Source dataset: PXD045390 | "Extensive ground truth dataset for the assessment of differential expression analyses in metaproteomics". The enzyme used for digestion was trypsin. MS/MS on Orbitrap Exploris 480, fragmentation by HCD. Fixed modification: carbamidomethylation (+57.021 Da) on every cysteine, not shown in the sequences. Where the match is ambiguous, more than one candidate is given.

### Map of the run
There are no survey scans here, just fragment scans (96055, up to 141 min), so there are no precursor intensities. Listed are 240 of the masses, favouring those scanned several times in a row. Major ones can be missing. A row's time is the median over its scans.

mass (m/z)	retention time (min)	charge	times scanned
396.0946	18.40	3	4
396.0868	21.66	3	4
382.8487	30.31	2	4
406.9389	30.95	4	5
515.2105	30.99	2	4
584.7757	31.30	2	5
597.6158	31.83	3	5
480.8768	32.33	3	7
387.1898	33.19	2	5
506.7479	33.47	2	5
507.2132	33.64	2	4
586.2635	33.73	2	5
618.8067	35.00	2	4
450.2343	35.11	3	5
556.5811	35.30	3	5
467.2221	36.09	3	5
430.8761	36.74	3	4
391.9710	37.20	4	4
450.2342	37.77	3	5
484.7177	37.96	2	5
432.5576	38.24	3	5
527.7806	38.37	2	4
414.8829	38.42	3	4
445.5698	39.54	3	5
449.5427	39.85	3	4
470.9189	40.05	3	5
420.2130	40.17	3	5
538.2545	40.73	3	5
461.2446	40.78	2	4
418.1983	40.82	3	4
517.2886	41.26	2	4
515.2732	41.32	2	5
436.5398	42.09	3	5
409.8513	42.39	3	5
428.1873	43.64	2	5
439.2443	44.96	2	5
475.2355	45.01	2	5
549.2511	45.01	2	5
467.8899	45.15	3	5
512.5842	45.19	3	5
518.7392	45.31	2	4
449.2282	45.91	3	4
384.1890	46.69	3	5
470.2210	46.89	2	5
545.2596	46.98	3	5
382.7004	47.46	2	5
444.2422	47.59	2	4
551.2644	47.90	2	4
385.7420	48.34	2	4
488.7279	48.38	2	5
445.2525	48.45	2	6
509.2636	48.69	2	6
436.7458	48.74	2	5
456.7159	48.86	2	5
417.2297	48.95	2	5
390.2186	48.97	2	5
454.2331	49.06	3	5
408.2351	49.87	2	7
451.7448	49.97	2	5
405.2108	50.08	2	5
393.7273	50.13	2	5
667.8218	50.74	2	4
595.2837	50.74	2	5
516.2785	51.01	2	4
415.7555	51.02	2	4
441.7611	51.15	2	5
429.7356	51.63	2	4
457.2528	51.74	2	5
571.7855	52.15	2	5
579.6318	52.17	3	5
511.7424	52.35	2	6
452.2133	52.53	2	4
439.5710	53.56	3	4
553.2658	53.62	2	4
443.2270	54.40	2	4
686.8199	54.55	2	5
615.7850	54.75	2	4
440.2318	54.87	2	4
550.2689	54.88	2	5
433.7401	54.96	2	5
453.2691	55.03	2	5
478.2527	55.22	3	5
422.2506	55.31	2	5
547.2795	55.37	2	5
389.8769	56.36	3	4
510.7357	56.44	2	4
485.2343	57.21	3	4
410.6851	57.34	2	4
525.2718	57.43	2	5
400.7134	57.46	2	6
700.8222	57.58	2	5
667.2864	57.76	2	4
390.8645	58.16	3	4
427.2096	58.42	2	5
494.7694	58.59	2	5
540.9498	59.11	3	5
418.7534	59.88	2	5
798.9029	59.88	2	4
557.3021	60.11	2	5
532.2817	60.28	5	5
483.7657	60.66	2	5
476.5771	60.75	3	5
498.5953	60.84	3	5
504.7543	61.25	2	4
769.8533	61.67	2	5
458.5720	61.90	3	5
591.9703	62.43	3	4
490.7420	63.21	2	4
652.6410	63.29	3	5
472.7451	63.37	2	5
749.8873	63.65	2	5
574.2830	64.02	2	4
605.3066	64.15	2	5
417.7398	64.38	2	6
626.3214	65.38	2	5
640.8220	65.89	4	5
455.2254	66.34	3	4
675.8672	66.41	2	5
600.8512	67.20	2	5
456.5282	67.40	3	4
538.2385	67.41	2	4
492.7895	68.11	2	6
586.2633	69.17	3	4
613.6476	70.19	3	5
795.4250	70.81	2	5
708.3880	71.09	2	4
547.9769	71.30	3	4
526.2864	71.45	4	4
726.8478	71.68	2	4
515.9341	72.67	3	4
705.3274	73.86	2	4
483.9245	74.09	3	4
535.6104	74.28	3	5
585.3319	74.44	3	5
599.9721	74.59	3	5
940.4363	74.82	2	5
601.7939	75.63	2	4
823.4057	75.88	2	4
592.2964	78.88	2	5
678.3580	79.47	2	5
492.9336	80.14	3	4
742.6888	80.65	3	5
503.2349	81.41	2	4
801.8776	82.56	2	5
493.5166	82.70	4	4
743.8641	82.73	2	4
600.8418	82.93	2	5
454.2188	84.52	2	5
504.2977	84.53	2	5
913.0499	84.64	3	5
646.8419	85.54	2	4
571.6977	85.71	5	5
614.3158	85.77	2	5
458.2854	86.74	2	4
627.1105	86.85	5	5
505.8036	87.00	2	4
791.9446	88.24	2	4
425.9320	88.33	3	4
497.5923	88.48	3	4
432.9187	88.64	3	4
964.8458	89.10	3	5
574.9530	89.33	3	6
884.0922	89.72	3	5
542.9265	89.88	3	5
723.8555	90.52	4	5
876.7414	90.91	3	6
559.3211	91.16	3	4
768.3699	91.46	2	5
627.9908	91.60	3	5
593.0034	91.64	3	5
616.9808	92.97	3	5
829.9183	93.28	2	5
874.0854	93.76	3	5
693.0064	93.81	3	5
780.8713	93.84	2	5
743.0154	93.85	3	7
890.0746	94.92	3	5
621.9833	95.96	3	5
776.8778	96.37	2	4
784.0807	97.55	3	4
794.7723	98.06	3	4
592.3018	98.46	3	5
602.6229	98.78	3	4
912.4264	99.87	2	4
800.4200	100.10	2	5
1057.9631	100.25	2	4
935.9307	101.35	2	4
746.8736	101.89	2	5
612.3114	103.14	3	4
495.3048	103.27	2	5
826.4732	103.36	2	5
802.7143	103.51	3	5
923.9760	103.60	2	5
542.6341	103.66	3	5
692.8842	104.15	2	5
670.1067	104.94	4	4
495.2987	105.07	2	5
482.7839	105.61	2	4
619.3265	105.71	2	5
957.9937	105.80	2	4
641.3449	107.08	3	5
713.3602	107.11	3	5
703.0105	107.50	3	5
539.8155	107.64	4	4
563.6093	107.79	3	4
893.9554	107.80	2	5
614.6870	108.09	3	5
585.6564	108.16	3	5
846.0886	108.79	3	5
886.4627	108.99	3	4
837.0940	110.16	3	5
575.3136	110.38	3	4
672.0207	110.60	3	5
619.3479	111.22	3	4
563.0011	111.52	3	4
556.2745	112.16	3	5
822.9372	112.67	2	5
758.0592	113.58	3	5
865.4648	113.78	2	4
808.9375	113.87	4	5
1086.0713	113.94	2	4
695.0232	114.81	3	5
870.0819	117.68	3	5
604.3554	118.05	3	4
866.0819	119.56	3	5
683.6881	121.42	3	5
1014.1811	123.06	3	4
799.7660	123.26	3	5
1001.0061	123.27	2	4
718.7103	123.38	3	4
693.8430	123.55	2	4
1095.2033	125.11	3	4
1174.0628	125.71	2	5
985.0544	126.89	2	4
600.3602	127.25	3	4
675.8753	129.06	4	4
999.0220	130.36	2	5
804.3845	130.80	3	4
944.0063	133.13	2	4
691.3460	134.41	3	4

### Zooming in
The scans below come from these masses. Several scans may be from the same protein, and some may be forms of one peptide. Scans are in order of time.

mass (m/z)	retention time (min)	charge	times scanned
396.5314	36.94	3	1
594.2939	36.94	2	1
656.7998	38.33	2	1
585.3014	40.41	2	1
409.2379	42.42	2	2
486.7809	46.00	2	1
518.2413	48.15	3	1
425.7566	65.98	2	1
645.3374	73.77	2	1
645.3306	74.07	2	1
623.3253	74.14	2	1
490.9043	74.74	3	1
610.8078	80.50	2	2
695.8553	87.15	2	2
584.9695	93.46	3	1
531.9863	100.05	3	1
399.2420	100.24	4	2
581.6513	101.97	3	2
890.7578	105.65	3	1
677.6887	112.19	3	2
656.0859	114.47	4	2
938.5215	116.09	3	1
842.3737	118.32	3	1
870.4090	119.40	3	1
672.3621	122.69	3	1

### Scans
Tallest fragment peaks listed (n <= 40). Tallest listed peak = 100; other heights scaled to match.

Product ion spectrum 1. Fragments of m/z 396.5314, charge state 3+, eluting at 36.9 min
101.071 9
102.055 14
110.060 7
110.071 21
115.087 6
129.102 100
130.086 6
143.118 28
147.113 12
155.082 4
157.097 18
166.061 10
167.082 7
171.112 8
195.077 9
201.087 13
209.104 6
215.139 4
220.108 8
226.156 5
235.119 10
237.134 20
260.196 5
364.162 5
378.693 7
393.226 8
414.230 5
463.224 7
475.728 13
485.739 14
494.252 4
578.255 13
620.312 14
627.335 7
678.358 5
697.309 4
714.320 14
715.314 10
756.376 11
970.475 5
Candidate: GVVHPHEVDQA [confident, 99%]
From: Fucose operon protein (fucU2, Q1MLZ1, Rhizobium johnstonii)
Labelled peaks: 101.071 = imm Q | 102.055 = imm E | 110.071 = imm H | 129.102 = a2 | 157.097 = b2 | 201.087 = y2-17 | 235.119 = internal HP | 237.134 = internal VH | 364.162 = internal PHE | 378.693 = b7^2 | 393.226 = b4 | 485.739 = b9^2 | 578.255 = internal PHEVD | 627.335 = b6 | 756.376 = b7 | 970.475 = b9

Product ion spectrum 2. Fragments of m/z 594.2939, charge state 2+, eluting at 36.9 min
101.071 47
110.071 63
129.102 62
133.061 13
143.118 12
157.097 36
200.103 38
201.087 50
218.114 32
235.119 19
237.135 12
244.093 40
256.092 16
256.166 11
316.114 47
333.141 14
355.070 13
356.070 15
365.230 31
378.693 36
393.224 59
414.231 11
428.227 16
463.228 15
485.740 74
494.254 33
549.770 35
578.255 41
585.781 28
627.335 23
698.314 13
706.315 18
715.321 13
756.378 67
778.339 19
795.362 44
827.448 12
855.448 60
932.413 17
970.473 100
The same neutral mass as scan 1, at another charge and at about the same time. Recurring here: that scan's b2, b4, b6, b7, b7^2, b9 and b9^2.
Candidate: GVVHPHEVDQA [confident, 99%]
From: Fucose operon protein (fucU2, Q1MLZ1, Rhizobium johnstonii)
Labelled peaks: 101.071 = imm Q | 110.071 = imm H | 129.102 = a2 | 157.097 = b2 | 200.103 = y2-18 | 201.087 = y2-17 | 218.114 = y2 | 235.119 = internal HP | 237.135 = internal VH | 244.093 = internal DQ | 256.166 = b3 | 316.114 = y3-17 | 333.141 = y3 | 365.230 = a4 | 378.693 = b7^2 | 393.224 = b4 | 428.227 = b8^2 | 463.228 = internal PHEV | 485.740 = b9^2 | 549.770 = b10^2 | 578.255 = internal PHEVD | 585.781 = p-17^2 | 627.335 = b6 | 698.314 = y6 | 706.315 = internal PHEVDQ | 756.378 = b7 | 778.339 = y7-17 | 795.362 = y7 | 827.448 = a8 | 855.448 = b8 | 932.413 = y8 | 970.473 = b9

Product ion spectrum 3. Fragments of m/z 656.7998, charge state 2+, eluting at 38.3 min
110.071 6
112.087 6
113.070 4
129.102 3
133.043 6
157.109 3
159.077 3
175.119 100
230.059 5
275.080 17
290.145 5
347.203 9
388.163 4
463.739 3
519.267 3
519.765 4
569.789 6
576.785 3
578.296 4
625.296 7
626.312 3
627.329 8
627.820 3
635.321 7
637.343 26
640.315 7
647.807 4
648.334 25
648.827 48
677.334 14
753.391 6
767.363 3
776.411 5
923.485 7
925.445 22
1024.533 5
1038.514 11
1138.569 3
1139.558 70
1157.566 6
Candidate: CNLGDKYDTAR [confident, 99%]
From: Uncharacterized protein (RL3187, Q1MEF2, Rhizobium johnstonii)
Labelled peaks: 112.087 = imm R-17 | 133.043 = a1 | 157.109 = y1-18 | 175.119 = y1 | 275.080 = b2 | 347.203 = y3 | 388.163 = b3 | 519.765 = y9^2 | 576.785 = y10^2 | 625.296 = y5 | 753.391 = y6 | 925.445 = y8 | 1038.514 = y9
Looks chimeric with: ASTNFRPLHDR (2+, m/z 657.34): 159.077 = b2 | 290.145 = y2 | 637.343 = y5 | 677.334 = b6 | 1024.533 = b9 | 1139.558 = b10

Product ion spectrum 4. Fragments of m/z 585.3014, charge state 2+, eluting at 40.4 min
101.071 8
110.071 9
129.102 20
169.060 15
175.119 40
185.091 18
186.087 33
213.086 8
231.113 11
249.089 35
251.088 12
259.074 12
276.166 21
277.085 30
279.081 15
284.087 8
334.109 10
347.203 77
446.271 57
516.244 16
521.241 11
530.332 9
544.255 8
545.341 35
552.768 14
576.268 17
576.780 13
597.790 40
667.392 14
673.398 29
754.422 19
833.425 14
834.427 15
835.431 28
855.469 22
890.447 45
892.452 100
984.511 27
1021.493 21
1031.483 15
Candidate: GQETSHLLER [confident, 99%]
From: Acylphosphatase (A4A59_03555, A0A154ICK1, Rhizobium leguminosarum)
Labelled peaks: 101.071 = imm Q | 110.071 = imm H | 169.060 = b2-17 | 175.119 = y1 | 186.087 = b2 | 530.332 = y4 | 576.780 = p-17^2 | 667.392 = y5 | 754.422 = y6 | 855.469 = y7 | 984.511 = y8
Looks chimeric with: M[+15.9949]EGCQVVATR (2+, m/z 583.77): 276.166 = y2 | 277.085 = b2 | 334.109 = b3 | 347.203 = y3 | 446.271 = y4 | 545.341 = y5 | 673.398 = y6 | 833.425 = y7 | 890.447 = y8

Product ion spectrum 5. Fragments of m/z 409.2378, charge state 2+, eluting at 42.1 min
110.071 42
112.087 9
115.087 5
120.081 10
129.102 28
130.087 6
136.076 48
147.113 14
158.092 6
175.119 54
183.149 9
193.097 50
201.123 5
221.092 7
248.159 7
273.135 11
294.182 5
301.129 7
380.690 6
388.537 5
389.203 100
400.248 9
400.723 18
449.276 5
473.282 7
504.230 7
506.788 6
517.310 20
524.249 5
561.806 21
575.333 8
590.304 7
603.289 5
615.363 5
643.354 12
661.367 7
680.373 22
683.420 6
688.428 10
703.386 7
Candidate: unknown

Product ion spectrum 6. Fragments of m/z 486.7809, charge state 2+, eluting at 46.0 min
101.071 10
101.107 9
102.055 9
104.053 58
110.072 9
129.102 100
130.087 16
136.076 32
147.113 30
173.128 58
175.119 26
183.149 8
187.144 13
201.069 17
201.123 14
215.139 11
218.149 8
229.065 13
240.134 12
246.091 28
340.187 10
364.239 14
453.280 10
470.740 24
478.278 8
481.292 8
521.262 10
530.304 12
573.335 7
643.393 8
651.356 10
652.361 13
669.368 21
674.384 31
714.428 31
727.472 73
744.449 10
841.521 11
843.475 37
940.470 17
Candidate: MNPIELKK [tentative, 45%]; or MNPLELKK [tentative, 45%]
The I/L forms fit the peaks equally well.
From: Probable 5-dehydro-4-deoxyglucarate dehydratase (kdgD, Q1MGU3, Rhizobium johnstonii)
Labelled peaks, assuming the first: 101.107 = imm K | 102.055 = imm E | 104.053 = imm M | 129.102 = y1-18 | 130.087 = y1-17 | 147.113 = y1 | 229.065 = b2-17 | 246.091 = b2 | 340.187 = internal PIE | 364.239 = y6^2 | 727.472 = y6 | 841.521 = y7

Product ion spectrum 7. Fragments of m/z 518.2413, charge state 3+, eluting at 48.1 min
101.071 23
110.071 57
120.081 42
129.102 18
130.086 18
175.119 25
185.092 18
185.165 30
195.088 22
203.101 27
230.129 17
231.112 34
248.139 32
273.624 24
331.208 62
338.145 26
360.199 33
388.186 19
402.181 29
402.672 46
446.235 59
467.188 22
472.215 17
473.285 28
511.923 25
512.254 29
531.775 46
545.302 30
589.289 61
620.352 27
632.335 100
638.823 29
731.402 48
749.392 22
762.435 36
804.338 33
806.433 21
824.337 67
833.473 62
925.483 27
Candidate: HGVHDEEEFLGQR [confident, 99%]
From: 7,8-dihydroneopterin aldolase (folB, Q1MFY6, Rhizobium johnstonii)
Labelled peaks: 101.071 = imm Q | 110.071 = imm H | 120.081 = imm F | 175.119 = y1 | 195.088 = b2 | 273.624 = b5^2 | 338.145 = b6^2 | 360.199 = y3 | 402.672 = b7^2 | 467.188 = b8^2 | 473.285 = y4 | 620.352 = y5 | 749.392 = y6

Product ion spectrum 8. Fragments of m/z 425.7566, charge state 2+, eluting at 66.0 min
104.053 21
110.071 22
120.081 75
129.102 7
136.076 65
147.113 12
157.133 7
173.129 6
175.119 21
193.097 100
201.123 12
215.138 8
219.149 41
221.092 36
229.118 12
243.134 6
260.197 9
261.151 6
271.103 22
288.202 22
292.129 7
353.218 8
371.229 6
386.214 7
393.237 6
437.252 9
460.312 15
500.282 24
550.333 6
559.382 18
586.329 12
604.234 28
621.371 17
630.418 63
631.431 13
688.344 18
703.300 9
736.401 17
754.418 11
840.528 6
Candidate: GYAVSIIK [confident, 99%]
From: Probable 5-dehydro-4-deoxyglucarate dehydratase (kdgD, Q1MGU3, Rhizobium johnstonii)
Labelled peaks: 129.102 = y1-18 | 136.076 = imm Y | 147.113 = y1 | 193.097 = a2 | 221.092 = b2 | 260.197 = y2 | 292.129 = b3 | 371.229 = internal AVSI | 460.312 = y4 | 559.382 = y5 | 630.418 = y6

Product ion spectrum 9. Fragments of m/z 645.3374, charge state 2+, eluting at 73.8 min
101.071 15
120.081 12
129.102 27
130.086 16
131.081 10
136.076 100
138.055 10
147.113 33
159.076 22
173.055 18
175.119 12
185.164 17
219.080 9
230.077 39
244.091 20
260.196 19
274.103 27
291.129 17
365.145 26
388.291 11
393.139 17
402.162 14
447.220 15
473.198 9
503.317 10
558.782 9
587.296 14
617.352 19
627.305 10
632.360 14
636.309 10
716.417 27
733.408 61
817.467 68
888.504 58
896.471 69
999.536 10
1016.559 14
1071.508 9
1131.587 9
Candidate: TGDQATVDEILK [fairly confident, 90%]
From: Probable 5-dehydro-4-deoxyglucarate dehydratase (kdgD, Q1MGU3, Rhizobium johnstonii)
Labelled peaks: 101.071 = imm Q | 129.102 = y1-18 | 130.086 = y1-17 | 131.081 = a2 | 147.113 = y1 | 159.076 = b2 | 260.196 = y2 | 274.103 = b3 | 402.162 = b4 | 473.198 = b5 | 617.352 = y5 | 716.417 = y6 | 817.467 = y7 | 888.504 = y8 | 999.536 = y9-17 | 1016.559 = y9 | 1131.587 = y10

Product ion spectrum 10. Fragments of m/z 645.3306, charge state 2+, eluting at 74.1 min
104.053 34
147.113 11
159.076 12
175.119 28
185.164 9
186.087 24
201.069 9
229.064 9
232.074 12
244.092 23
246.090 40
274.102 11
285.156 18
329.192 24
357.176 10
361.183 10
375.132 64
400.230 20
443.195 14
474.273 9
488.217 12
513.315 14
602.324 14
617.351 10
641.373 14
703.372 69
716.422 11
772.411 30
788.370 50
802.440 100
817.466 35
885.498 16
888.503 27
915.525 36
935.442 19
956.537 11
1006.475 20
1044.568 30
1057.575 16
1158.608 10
Same precursor as scan 9 and at about the same time. Shared peaks include that scan's b2, b3, y1, y5, y6, y7 and y8.
Candidate: TGDQATVDEILK [fairly confident, 90%]
From: Probable 5-dehydro-4-deoxyglucarate dehydratase (kdgD, Q1MGU3, Rhizobium johnstonii)
Labelled peaks: 147.113 = y1 | 159.076 = b2 | 274.102 = b3 | 400.230 = y7-18^2 | 617.351 = y5 | 716.422 = y6 | 817.466 = y7 | 888.503 = y8
Looks chimeric with: MNEIVTQIADR (2+, m/z 645.33): 175.119 = y1 | 246.090 = b2 | 361.183 = y3 | 375.132 = b3 | 488.217 = b4 | 602.324 = y5 | 703.372 = y6 | 802.440 = y7 | 915.525 = y8 | 1044.568 = y9 | 1158.608 = y10

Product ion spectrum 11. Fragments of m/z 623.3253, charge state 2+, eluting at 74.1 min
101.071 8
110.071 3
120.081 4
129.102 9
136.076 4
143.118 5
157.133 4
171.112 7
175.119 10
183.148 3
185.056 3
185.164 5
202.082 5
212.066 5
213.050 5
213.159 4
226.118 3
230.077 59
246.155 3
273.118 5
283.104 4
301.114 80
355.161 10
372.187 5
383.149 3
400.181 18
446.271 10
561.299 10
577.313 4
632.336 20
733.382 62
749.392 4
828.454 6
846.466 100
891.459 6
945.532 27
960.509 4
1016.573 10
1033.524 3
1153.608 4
Candidate: DNAVLTADSIAR [confident, 99%]
From: Probable 5-dehydro-4-deoxyglucarate dehydratase (kdgD, Q1MGU3, Rhizobium johnstonii)
Labelled peaks: 143.118 = internal AV-28 | 171.112 = internal AV | 175.119 = y1 | 185.164 = internal VL-28 | 202.082 = a2 | 212.066 = b2-18 | 213.050 = b2-17 | 213.159 = internal VL | 230.077 = b2 | 246.155 = y2 | 273.118 = a3 | 283.104 = b3-18 | 301.114 = b3 | 372.187 = a4 | 400.181 = b4 | 446.271 = y4 | 561.299 = y5 | 632.336 = y6 | 733.382 = y7 | 828.454 = y8-18 | 846.466 = y8 | 945.532 = y9 | 1016.573 = y10

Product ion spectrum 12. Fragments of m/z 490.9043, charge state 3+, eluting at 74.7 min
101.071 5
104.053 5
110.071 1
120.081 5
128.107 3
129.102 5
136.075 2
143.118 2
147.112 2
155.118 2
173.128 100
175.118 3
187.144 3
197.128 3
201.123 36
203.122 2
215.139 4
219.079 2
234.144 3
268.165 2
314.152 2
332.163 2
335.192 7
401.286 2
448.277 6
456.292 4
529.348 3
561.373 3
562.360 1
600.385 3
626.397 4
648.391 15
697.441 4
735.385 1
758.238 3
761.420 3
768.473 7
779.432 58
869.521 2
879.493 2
Candidate: DHSCEELAQIIR [fairly confident, 90%]
From: Uncharacterized protein (RL3187, Q1MEF2, Rhizobium johnstonii)
Labelled peaks: 101.071 = imm Q | 110.071 = imm H | 175.118 = y1 | 401.286 = y3 | 529.348 = y4 | 600.385 = y5 | 758.238 = b6
Looks chimeric with: TVMSILTSK (2+, m/z 490.28): 147.112 = y1 | 201.123 = b2 | 234.144 = y2 | 332.163 = b3 | 335.192 = y3 | 448.277 = y4 | 648.391 = y6 | 779.432 = y7

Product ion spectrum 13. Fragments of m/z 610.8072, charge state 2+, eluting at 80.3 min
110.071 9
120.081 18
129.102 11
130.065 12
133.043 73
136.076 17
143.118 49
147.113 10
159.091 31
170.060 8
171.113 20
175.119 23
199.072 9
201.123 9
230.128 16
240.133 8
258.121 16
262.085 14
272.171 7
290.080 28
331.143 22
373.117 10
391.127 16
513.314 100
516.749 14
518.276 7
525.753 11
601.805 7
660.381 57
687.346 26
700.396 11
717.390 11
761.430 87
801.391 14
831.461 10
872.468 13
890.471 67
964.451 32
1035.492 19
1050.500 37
Candidate: GLCETFPQIR [confident, 99%]
From: 7,8-dihydroneopterin aldolase (folB, Q1MFY6, Rhizobium johnstonii)
Labelled peaks: 120.081 = imm F | 133.043 = imm C(cam) | 143.118 = a2 | 171.113 = b2 | 175.119 = y1 | 262.085 = internal CE-28 | 290.080 = internal CE | 331.143 = b3 | 373.117 = internal CET-18 | 391.127 = internal CET | 513.314 = y4 | 516.749 = y8-18^2 | 525.753 = y8^2 | 601.805 = p-18^2 | 660.381 = y5 | 761.430 = y6 | 872.468 = y7-18 | 890.471 = y7 | 1050.500 = y8
Looks chimeric with: WAYNPEGAWK (2+, m/z 611.29): 147.113 = y1 | 258.121 = b2 | 687.346 = y6 | 801.391 = y7 | 964.451 = y8 | 1035.492 = y9

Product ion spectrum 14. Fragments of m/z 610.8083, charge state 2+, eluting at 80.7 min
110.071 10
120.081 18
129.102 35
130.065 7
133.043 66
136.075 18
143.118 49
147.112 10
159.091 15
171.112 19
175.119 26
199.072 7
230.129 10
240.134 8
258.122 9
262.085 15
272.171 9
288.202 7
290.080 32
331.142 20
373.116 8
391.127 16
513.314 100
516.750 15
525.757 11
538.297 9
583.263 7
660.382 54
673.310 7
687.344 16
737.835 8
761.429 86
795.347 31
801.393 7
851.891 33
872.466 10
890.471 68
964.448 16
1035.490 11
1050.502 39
Same precursor as scan 13 and at about the same time. The peaks in common include scan 13's b3, y1, y4, y5, y6, y7, y8 and y8^2.
Candidate: GLCETFPQIR [confident, 99%]
From: 7,8-dihydroneopterin aldolase (folB, Q1MFY6, Rhizobium johnstonii)
Labelled peaks: 120.081 = imm F | 133.043 = imm C(cam) | 143.118 = a2 | 171.112 = b2 | 175.119 = y1 | 262.085 = internal CE-28 | 288.202 = y2 | 290.080 = internal CE | 331.142 = b3 | 373.116 = internal CET-18 | 391.127 = internal CET | 513.314 = y4 | 516.750 = y8-18^2 | 525.757 = y8^2 | 660.382 = y5 | 761.429 = y6 | 872.466 = y7-18 | 890.471 = y7 | 1050.502 = y8

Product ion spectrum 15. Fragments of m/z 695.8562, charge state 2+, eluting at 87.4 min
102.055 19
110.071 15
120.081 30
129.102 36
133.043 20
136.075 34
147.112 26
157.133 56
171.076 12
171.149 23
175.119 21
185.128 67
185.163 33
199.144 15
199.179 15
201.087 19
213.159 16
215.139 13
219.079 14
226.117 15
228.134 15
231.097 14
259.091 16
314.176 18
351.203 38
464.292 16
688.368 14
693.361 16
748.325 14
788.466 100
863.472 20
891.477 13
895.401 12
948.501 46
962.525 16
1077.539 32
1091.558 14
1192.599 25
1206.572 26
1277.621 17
Candidate: LAEECPNLIGFK [confident, 99%]
From: Probable 5-dehydro-4-deoxyglucarate dehydratase (kdgD, Q1MGU3, Rhizobium johnstonii)
Labelled peaks: 102.055 = imm E | 120.081 = imm F | 129.102 = y1-18 | 133.043 = imm C(cam) | 147.112 = y1 | 157.133 = a2 | 185.128 = b2 | 201.087 = internal AE | 228.134 = internal NL | 231.097 = internal EE-28 | 259.091 = internal EE | 314.176 = b3 | 351.203 = y3 | 464.292 = y4 | 788.466 = y7 | 948.501 = y8 | 1077.539 = y9 | 1206.572 = y10 | 1277.621 = y11

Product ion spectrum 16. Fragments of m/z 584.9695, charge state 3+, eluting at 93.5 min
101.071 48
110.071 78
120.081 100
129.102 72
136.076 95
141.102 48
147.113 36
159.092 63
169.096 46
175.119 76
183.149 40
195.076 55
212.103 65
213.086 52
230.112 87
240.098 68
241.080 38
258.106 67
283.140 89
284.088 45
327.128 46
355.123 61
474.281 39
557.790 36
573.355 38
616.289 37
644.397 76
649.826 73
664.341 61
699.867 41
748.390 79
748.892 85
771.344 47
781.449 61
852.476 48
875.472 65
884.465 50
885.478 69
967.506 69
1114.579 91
Candidate: QEPANVFDAHAVWLR [fairly confident, 90%]
From: HTH-type transcriptional regulator TtuA (RL3712, Q1MCX9, Rhizobium johnstonii)
Labelled peaks: 101.071 = a1 | 110.071 = imm H | 120.081 = imm F | 141.102 = internal PA-28 | 159.092 = imm W | 169.096 = internal PA | 175.119 = y1 | 230.112 = a2 | 240.098 = b2-18 | 241.080 = b2-17 | 258.106 = b2 | 283.140 = internal PAN | 474.281 = y3 | 557.790 = y9^2 | 573.355 = y4 | 644.397 = y5 | 664.341 = y11^2 | 699.867 = y12^2 | 748.390 = y13^2 | 748.892 = y13^2 M+1 | 781.449 = y6 | 852.476 = y7 | 967.506 = y8 | 1114.579 = y9

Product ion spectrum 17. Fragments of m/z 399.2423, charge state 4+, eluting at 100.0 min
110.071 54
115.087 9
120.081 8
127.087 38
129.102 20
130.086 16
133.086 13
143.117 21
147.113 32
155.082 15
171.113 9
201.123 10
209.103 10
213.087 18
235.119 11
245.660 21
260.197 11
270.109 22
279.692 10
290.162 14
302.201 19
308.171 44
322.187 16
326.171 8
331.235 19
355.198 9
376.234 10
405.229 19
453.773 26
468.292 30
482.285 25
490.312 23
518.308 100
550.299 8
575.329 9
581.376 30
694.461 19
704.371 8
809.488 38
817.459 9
Candidate: GIHPLLGPDLLHALK [confident, 99%]
From: Fucose operon protein (fucU2, Q1MLZ1, Rhizobium johnstonii)
Labelled peaks: 110.071 = imm H | 127.087 = internal GP-28 | 129.102 = y1-18 | 130.086 = y1-17 | 143.117 = a2 | 147.113 = y1 | 155.082 = internal GP | 171.113 = b2 | 209.103 = internal HA | 213.087 = internal PD | 235.119 = internal HP | 260.197 = y2 | 270.109 = internal GPD | 290.162 = b3-18 | 308.171 = b3 | 322.187 = internal LHA | 326.171 = internal PDL | 331.235 = y3 | 405.229 = b4 | 453.773 = y8^2 | 468.292 = y4 | 482.285 = y9^2 | 490.312 = a5 | 518.308 = b5 | 581.376 = y5 | 694.461 = y6 | 809.488 = y7

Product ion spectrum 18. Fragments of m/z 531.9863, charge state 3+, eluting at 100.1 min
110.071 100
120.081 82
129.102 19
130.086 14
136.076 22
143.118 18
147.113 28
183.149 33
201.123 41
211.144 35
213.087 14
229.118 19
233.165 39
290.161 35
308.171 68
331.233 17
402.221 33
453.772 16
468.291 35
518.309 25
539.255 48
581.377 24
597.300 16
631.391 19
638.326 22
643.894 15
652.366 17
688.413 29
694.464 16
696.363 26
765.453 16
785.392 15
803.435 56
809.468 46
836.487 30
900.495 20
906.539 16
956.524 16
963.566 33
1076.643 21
The same neutral mass as scan 17, at another charge and at about the same time. The peaks in common include scan 17's b3, b5, y1, y3, y4, y5, y6 and y8^2.
Candidate: GIHPLLGPDLLHALK [confident, 99%]
From: Fucose operon protein (fucU2, Q1MLZ1, Rhizobium johnstonii)
Labelled peaks: 110.071 = imm H | 129.102 = y1-18 | 130.086 = y1-17 | 143.118 = a2 | 147.113 = y1 | 183.149 = internal PL-28 | 201.123 = internal DL-28 | 211.144 = internal PL | 213.087 = internal PD | 229.118 = internal DL | 290.161 = b3-18 | 308.171 = b3 | 331.233 = y3 | 453.772 = y8^2 | 468.291 = y4 | 518.309 = b5 | 581.377 = y5 | 631.391 = b6 | 643.894 = y12^2 | 688.413 = b7 | 694.464 = y6 | 900.495 = b9 | 906.539 = y8 | 963.566 = y9 | 1076.643 = y10
Looks chimeric with: DRPIDVLFVGGYSR (3+, m/z 531.95): 539.255 = y5 | 597.300 = b5 | 638.326 = y6 | 696.363 = b6 | 785.392 = y7 | 956.524 = b8

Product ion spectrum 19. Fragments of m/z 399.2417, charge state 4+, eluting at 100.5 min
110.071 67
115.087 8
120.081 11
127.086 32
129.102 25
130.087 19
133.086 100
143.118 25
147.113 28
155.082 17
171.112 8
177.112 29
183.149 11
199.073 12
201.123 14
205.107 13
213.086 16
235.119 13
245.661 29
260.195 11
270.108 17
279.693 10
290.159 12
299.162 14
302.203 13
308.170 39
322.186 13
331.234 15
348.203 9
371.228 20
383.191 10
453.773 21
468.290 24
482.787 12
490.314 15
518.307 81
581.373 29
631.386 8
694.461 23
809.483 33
The same neutral mass as scan 18, at another charge and at about the same time. Shared peaks include that scan's b5, b6, y1, y3, y4, y5, y6 and y8^2.
Candidate: GIHPLLGPDLLHALK [confident, 99%]
From: Fucose operon protein (fucU2, Q1MLZ1, Rhizobium johnstonii)
Labelled peaks: 110.071 = imm H | 127.086 = internal GP-28 | 129.102 = y1-18 | 130.087 = y1-17 | 143.118 = a2 | 147.113 = y1 | 155.082 = internal GP | 171.112 = b2 | 213.086 = internal PD | 235.119 = internal HP | 260.195 = y2 | 270.108 = internal GPD | 290.159 = b3-18 | 308.170 = b3 | 322.186 = internal LHA | 331.234 = y3 | 348.203 = internal IHP | 383.191 = internal LGPD | 453.773 = y8^2 | 468.290 = y4 | 490.314 = a5 | 518.307 = b5 | 581.373 = y5 | 631.386 = b6 | 694.461 = y6 | 809.483 = y7

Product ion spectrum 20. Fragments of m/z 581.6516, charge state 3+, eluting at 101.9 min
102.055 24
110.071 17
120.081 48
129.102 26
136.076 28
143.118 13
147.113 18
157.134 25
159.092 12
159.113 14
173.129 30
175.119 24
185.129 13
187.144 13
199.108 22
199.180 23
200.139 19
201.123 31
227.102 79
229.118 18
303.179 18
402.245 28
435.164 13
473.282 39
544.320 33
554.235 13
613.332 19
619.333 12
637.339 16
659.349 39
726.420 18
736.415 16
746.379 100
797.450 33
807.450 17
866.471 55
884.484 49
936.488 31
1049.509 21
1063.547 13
Candidate: LRLDDLASISDAAVAGR [confident, 99%]
From: HTH-type transcriptional regulator TtuA (RL3712, Q1MCX9, Rhizobium johnstonii)
Labelled peaks: 157.134 = internal LA-28 | 173.129 = internal SI-28 | 175.119 = y1 | 185.129 = internal LA | 201.123 = internal SI | 229.118 = internal LD | 303.179 = y3 | 402.245 = y4 | 473.282 = y5 | 544.320 = y6 | 613.332 = b5 | 659.349 = y7 | 726.420 = b6 | 746.379 = y8 | 797.450 = b7 | 866.471 = b8-18 | 884.484 = b8

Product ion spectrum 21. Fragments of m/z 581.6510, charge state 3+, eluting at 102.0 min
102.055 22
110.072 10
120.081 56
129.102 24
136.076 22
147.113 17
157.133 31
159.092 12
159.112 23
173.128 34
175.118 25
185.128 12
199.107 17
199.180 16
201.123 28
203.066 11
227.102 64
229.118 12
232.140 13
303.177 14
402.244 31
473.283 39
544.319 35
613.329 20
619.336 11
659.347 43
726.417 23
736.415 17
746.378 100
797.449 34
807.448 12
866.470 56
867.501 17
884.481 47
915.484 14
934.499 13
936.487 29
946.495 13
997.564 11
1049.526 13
Same precursor as scan 20 and at about the same time. Recurring here: that scan's b8, y1, y3, y4, y5, y6, y7 and y8.
Candidate: LRLDDLASISDAAVAGR [confident, 99%]
From: HTH-type transcriptional regulator TtuA (RL3712, Q1MCX9, Rhizobium johnstonii)
Labelled peaks: 157.133 = internal LA-28 | 173.128 = internal SI-28 | 175.118 = y1 | 185.128 = internal LA | 201.123 = internal SI | 203.066 = internal SD | 229.118 = internal LD | 232.140 = y2 | 303.177 = y3 | 402.244 = y4 | 473.283 = y5 | 544.319 = y6 | 613.329 = b5 | 659.347 = y7 | 726.417 = b6 | 746.378 = y8 | 797.449 = b7 | 866.470 = b8-18 | 884.481 = b8 | 946.495 = y10 | 997.564 = b9

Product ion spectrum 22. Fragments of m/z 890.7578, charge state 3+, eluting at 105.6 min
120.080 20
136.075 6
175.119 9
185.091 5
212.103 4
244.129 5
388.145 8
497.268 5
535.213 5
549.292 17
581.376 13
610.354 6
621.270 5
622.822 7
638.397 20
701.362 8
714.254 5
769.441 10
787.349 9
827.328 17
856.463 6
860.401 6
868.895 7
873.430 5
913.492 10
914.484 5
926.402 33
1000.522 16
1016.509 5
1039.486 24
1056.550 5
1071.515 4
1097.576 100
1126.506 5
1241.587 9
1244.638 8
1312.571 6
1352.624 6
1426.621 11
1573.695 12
Candidate: TMGHGDDIVISDANFPSGSMGPPVIR [confident, 99%]
From: Fucose operon protein (fucU2, Q1MLZ1, Rhizobium johnstonii)
Labelled peaks: 120.080 = imm F | 175.119 = y1 | 185.091 = internal PS | 388.145 = internal SDAN | 549.292 = y11^2 | 581.376 = y5 | 621.270 = b12^2 | 622.822 = y12^2 | 638.397 = y6 | 714.254 = b7 | 769.441 = y7 | 787.349 = b15^2 | 827.328 = b8 | 856.463 = y8 | 913.492 = y9 | 926.402 = b9 | 1000.522 = y10 | 1039.486 = b10 | 1097.576 = y11 | 1126.506 = b11 | 1244.638 = y12 | 1312.571 = b13 | 1426.621 = b14 | 1573.695 = b15

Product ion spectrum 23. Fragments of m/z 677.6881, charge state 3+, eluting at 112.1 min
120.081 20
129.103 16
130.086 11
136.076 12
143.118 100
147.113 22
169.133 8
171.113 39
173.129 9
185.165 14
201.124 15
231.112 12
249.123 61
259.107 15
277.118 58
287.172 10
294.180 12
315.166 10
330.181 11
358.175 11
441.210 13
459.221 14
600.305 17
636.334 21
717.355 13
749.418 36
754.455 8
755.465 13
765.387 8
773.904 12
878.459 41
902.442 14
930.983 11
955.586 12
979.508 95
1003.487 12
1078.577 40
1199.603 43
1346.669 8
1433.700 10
Candidate: AVGSGLLSFPVTHFDDQLK [confident, 99%]
From: Probable 5-dehydro-4-deoxyglucarate dehydratase (kdgD, Q1MGU3, Rhizobium johnstonii)
Labelled peaks: 120.081 = imm F | 129.103 = y1-18 | 130.086 = y1-17 | 143.118 = a2 | 147.113 = y1 | 171.113 = b2 | 287.172 = a4 | 315.166 = b4 | 600.305 = y10^2 | 717.355 = y12^2 | 765.387 = y6 | 773.904 = y13^2 | 902.442 = y7 | 930.983 = y17^2 | 1003.487 = y8 | 1199.603 = y10 | 1346.669 = y11 | 1433.700 = y12
Looks chimeric with: EFVTELNEVFK (2+, m/z 677.85): 277.118 = b2 | 294.180 = y2 | 636.334 = y5 | 749.418 = y6 | 878.459 = y7 | 979.508 = y8 | 1078.577 = y9

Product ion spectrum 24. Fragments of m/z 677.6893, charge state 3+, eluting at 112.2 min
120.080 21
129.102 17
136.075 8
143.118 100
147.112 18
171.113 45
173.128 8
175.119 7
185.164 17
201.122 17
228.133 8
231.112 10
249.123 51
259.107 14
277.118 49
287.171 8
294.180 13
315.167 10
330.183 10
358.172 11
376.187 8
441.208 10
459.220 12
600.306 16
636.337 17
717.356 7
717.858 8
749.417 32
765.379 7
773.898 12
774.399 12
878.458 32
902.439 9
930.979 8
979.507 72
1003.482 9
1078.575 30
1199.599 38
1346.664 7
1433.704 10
Same precursor as scan 23 and at about the same time. Recurring here: that scan's y8, y10, y10^2, y11, y12, y12^2, y13^2 and y17^2.
Candidate: AVGSGLLSFPVTHFDDQLK [confident, 99%]
From: Probable 5-dehydro-4-deoxyglucarate dehydratase (kdgD, Q1MGU3, Rhizobium johnstonii)
Labelled peaks: 120.080 = imm F | 129.102 = y1-18 | 143.118 = a2 | 147.112 = y1 | 171.113 = b2 | 173.128 = internal LS-28 | 201.122 = internal LS | 228.133 = b3 | 287.171 = a4 | 315.167 = b4 | 600.306 = y10^2 | 717.356 = y12^2 | 717.858 = y12^2 M+1 | 765.379 = y6 | 773.898 = y13^2 | 774.399 = y13^2 M+1 | 902.439 = y7 | 930.979 = y17^2 | 1003.482 = y8 | 1199.599 = y10 | 1346.664 = y11 | 1433.704 = y12
Looks chimeric with: EFVTELNEVFK (2+, m/z 677.85): 277.118 = b2 | 294.180 = y2 | 376.187 = b3 | 636.337 = y5 | 749.417 = y6 | 878.458 = y7 | 979.507 = y8 | 1078.575 = y9

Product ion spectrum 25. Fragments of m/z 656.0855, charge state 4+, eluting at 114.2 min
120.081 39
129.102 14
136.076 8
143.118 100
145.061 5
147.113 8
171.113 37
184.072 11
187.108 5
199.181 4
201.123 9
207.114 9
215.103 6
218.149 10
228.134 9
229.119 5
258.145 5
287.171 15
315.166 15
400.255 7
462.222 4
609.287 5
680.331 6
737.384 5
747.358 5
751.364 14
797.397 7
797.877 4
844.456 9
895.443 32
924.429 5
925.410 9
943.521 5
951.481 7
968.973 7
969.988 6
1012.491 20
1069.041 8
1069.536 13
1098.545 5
Compared with scan 24, this peptide measures about 590.27 Da heavier. Shared peaks include that scan's b2, b3, b4 and y1. Shifted by that mass, divided by the ion's charge: scan 24's y10^2 to 895.443 (y15^2 here), y12^2 to 1012.491 (y17^2 here), y13^2 to 1069.041 (y18^2 here).
Candidate: AVGSGLLSFPVTHFDDQLKFDEAK [confident, 99%]
From: Probable 5-dehydro-4-deoxyglucarate dehydratase (kdgD, Q1MGU3, Rhizobium johnstonii)
Labelled peaks: 120.081 = imm F | 129.102 = y1-18 | 143.118 = a2 | 145.061 = internal GS | 147.113 = y1 | 171.113 = b2 | 201.123 = y2-17 | 218.149 = y2 | 228.134 = b3 | 258.145 = internal SGL | 287.171 = a4 | 315.166 = b4 | 462.222 = y4 | 609.287 = y5 | 737.384 = y6 | 895.443 = y15^2 | 968.973 = y16^2 | 1012.491 = y17^2 | 1069.041 = y18^2 | 1069.536 = y18^2 M+1

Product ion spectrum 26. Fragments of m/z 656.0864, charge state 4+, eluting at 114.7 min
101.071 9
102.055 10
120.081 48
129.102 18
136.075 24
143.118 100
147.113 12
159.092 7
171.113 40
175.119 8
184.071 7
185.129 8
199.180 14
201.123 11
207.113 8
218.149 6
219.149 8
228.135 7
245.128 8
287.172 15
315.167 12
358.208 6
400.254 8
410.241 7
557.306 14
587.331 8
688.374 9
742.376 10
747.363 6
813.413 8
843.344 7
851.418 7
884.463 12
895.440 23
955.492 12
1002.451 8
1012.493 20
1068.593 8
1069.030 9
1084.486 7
Same precursor as scan 25. Recurring here: scan 25's b2, b3, b4, y1, y2, y15^2, y17^2 and y18^2.
Candidate: AVGSGLLSFPVTHFDDQLKFDEAK [fairly confident, 90%]
From: Probable 5-dehydro-4-deoxyglucarate dehydratase (kdgD, Q1MGU3, Rhizobium johnstonii)
Labelled peaks: 101.071 = imm Q | 102.055 = imm E | 120.081 = imm F | 129.102 = y1-18 | 143.118 = a2 | 147.113 = y1 | 171.113 = b2 | 201.123 = y2-17 | 218.149 = y2 | 228.135 = b3 | 245.128 = internal FP | 287.172 = a4 | 315.167 = b4 | 895.440 = y15^2 | 1012.493 = y17^2 | 1069.030 = y18^2

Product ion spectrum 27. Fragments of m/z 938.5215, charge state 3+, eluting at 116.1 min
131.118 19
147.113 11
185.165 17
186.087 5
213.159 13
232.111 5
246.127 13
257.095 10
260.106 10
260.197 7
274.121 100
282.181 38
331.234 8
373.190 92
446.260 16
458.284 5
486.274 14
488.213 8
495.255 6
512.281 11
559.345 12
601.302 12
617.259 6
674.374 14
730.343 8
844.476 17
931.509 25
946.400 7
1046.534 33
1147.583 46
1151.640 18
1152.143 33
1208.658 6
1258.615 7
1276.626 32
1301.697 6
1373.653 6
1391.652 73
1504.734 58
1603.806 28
Candidate: VLGQNPGPVRPPLTDLSQEELALLEK [doubtful, 30%]; or VLGQNPGPVRPPLTDLTQDELALLEK [doubtful, 30%]
More than one peptide fits the precursor and some of the fragments.
From: Probable 5-dehydro-4-deoxyglucarate dehydratase (kdgD, Q1MGU3, Rhizobium johnstonii), if the peptide is right
Labelled peaks, assuming the first: 147.113 = y1 | 185.165 = a2 | 213.159 = b2 | 495.255 = b5-17 | 512.281 = b5 | 1151.640 = y21^2 | 1152.143 = y21^2 M+1 | 1208.658 = y22^2
Looks chimeric with: LCVLDETDSGLDIDALK (2+, m/z 938.96): 260.197 = y2 | 274.121 = b2 | 331.234 = y3 | 373.190 = b3 | 446.260 = y4 | 486.274 = b4 | 559.345 = y5 | 601.302 = b5 | 674.374 = y6 | 730.343 = b6 | 844.476 = y8 | 931.509 = y9 | 1046.534 = y10 | 1147.583 = y11 | 1276.626 = y12 | 1391.652 = y13 | 1504.734 = y14 | 1603.806 = y15

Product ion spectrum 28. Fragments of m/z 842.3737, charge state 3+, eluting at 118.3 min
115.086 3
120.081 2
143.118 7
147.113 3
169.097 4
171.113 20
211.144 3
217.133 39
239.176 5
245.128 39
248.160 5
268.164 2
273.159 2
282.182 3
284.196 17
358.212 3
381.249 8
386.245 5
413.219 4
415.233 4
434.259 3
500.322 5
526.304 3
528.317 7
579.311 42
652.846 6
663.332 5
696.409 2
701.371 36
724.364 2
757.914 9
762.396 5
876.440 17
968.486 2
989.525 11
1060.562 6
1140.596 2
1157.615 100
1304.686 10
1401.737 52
Candidate: not identified
Some peaks fit a peptide that may have been co-isolated: GLLPFPAINVNDSVTK (2+, m/z 842.97): 147.113 = y1 | 171.113 = b2 | 248.160 = y2 | 284.196 = b3 | 381.249 = b4 | 434.259 = y4 | 528.317 = b5 | 663.332 = y6 | 696.409 = b7 | 762.396 = y7 | 876.440 = y8 | 989.525 = y9 | 1060.562 = y10 | 1157.615 = y11 | 1304.686 = y12 | 1401.737 = y13

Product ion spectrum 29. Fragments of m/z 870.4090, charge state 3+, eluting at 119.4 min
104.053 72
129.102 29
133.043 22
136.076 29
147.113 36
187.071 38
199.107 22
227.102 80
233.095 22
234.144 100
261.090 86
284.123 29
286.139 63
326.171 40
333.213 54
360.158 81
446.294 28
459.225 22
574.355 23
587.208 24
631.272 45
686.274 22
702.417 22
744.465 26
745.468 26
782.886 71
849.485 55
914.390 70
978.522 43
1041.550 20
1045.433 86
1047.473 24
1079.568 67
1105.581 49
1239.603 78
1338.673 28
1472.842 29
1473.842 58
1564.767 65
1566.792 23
Candidate: MEVVGDPDAMPEVCTEFQQIVSK [fairly confident, 90%]
From: Fucose operon protein (fucU2, Q1MLZ1, Rhizobium johnstonii)
Labelled peaks: 104.053 = imm M | 129.102 = y1-18 | 133.043 = imm C(cam) | 147.113 = y1 | 187.071 = internal DA | 199.107 = internal PE-28 | 227.102 = internal PE | 233.095 = a2 | 234.144 = y2 | 261.090 = b2 | 284.123 = internal PDA | 326.171 = internal PEV | 333.213 = y3 | 360.158 = b3 | 446.294 = y4 | 459.225 = b4 | 574.355 = y5 | 631.272 = b6 | 702.417 = y6 | 782.886 = y13^2 | 849.485 = y7 | 914.390 = b9 | 978.522 = y8 | 1045.433 = b10 | 1047.473 = y18^2 | 1079.568 = y9 | 1239.603 = y10 | 1338.673 = y11 | 1564.767 = y13

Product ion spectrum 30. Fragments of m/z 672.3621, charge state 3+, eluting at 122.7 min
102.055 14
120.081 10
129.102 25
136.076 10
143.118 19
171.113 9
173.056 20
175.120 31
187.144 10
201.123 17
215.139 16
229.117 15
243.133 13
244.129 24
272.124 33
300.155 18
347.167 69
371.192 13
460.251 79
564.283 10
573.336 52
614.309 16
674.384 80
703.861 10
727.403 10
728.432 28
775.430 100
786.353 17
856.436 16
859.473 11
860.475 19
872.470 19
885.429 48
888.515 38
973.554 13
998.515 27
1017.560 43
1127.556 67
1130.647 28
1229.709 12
Candidate: DGVGDVDKVIEITTLLGDR [confident, 99%]
From: Probable 5-dehydro-4-deoxyglucarate dehydratase (kdgD, Q1MGU3, Rhizobium johnstonii)
Labelled peaks: 102.055 = imm E | 143.118 = internal LG-28 | 171.113 = internal LG | 173.056 = b2 | 175.120 = y1 | 187.144 = internal IT-28 | 215.139 = internal IT | 243.133 = internal IE | 244.129 = a3 | 272.124 = b3 | 347.167 = y3 | 371.192 = internal VGDV | 460.251 = y4 | 564.283 = b11^2 | 573.336 = y5 | 674.384 = y6 | 775.430 = y7 | 872.470 = y16^2 | 885.429 = b9 | 888.515 = y8 | 998.515 = b10 | 1017.560 = y9 | 1127.556 = b11 | 1130.647 = y10 | 1229.709 = y11

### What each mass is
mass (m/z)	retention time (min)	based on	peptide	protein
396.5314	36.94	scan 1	GVVHPHEVDQA	fucU2
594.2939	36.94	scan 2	GVVHPHEVDQA	fucU2
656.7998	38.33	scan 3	CNLGDKYDTAR	Uncharacterized protein (Q1MEF2)
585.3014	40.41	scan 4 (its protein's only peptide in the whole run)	GQETSHLLER	Acylphosphatase (A0A154ICK1) (rests on one peptide)
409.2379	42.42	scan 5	unknown	-
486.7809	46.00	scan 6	MNPIELKK (I or L uncertain)	kdgD
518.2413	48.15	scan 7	HGVHDEEEFLGQR	folB
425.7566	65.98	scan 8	GYAVSIIK	kdgD
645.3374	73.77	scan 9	TGDQATVDEILK	kdgD
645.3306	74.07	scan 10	TGDQATVDEILK	kdgD
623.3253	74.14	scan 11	DNAVLTADSIAR	kdgD
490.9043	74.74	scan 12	DHSCEELAQIIR	Uncharacterized protein (Q1MEF2)
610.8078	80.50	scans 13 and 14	GLCETFPQIR	folB
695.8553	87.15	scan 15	LAEECPNLIGFK	kdgD
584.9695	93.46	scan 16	QEPANVFDAHAVWLR	HTH-type transcriptional regulator TtuA (Q1MCX9)
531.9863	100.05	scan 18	GIHPLLGPDLLHALK	fucU2
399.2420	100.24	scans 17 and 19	GIHPLLGPDLLHALK	fucU2
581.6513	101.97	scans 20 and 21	LRLDDLASISDAAVAGR	HTH-type transcriptional regulator TtuA (Q1MCX9)
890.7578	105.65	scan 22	TMGHGDDIVISDANFPSGSMGPPVIR	fucU2
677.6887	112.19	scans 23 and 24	AVGSGLLSFPVTHFDDQLK	kdgD
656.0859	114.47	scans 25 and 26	AVGSGLLSFPVTHFDDQLKFDEAK	kdgD
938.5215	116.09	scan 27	VLGQNPGPVRPPLTDLSQEELALLEK (only a guess)	kdgD, if the peptide is right
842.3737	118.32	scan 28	unknown	-
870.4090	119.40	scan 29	MEVVGDPDAMPEVCTEFQQIVSK	fucU2
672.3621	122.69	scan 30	DGVGDVDKVIEITTLLGDR	kdgD

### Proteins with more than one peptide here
- Scans 1, 2, 17, 18, 19, 22 and 29: 4 peptides of Fucose operon protein (fucU2, Q1MLZ1, Rhizobium johnstonii). These scans cover residues 4-44, 74-96 and 138-148 of its 148 residues.
- Scans 3 and 12: 2 peptides of Uncharacterized protein (RL3187, Q1MEF2, Rhizobium johnstonii). These scans cover residues 83-94 and 117-127 of its 155 residues.
- Scans 6, 8, 9, 10, 11, 15, 23, 24, 25, 26 and 30: 8 peptides of Probable 5-dehydro-4-deoxyglucarate dehydratase (kdgD, Q1MGU3, Rhizobium johnstonii). These scans cover residues 2-33, 144-186, 232-243 and 258-265 of its 308 residues. Scan 27 may belong here too.
- Scans 7, 13 and 14: 2 peptides of 7,8-dihydroneopterin aldolase (folB, Q1MFY6, Rhizobium johnstonii). These scans cover residues 17-29 and 84-93 of its 121 residues.
- Scans 16, 20 and 21: 2 peptides of HTH-type transcriptional regulator TtuA (RL3712, Q1MCX9, Rhizobium johnstonii). These scans cover residues 220-236 and 261-275 of its 299 residues.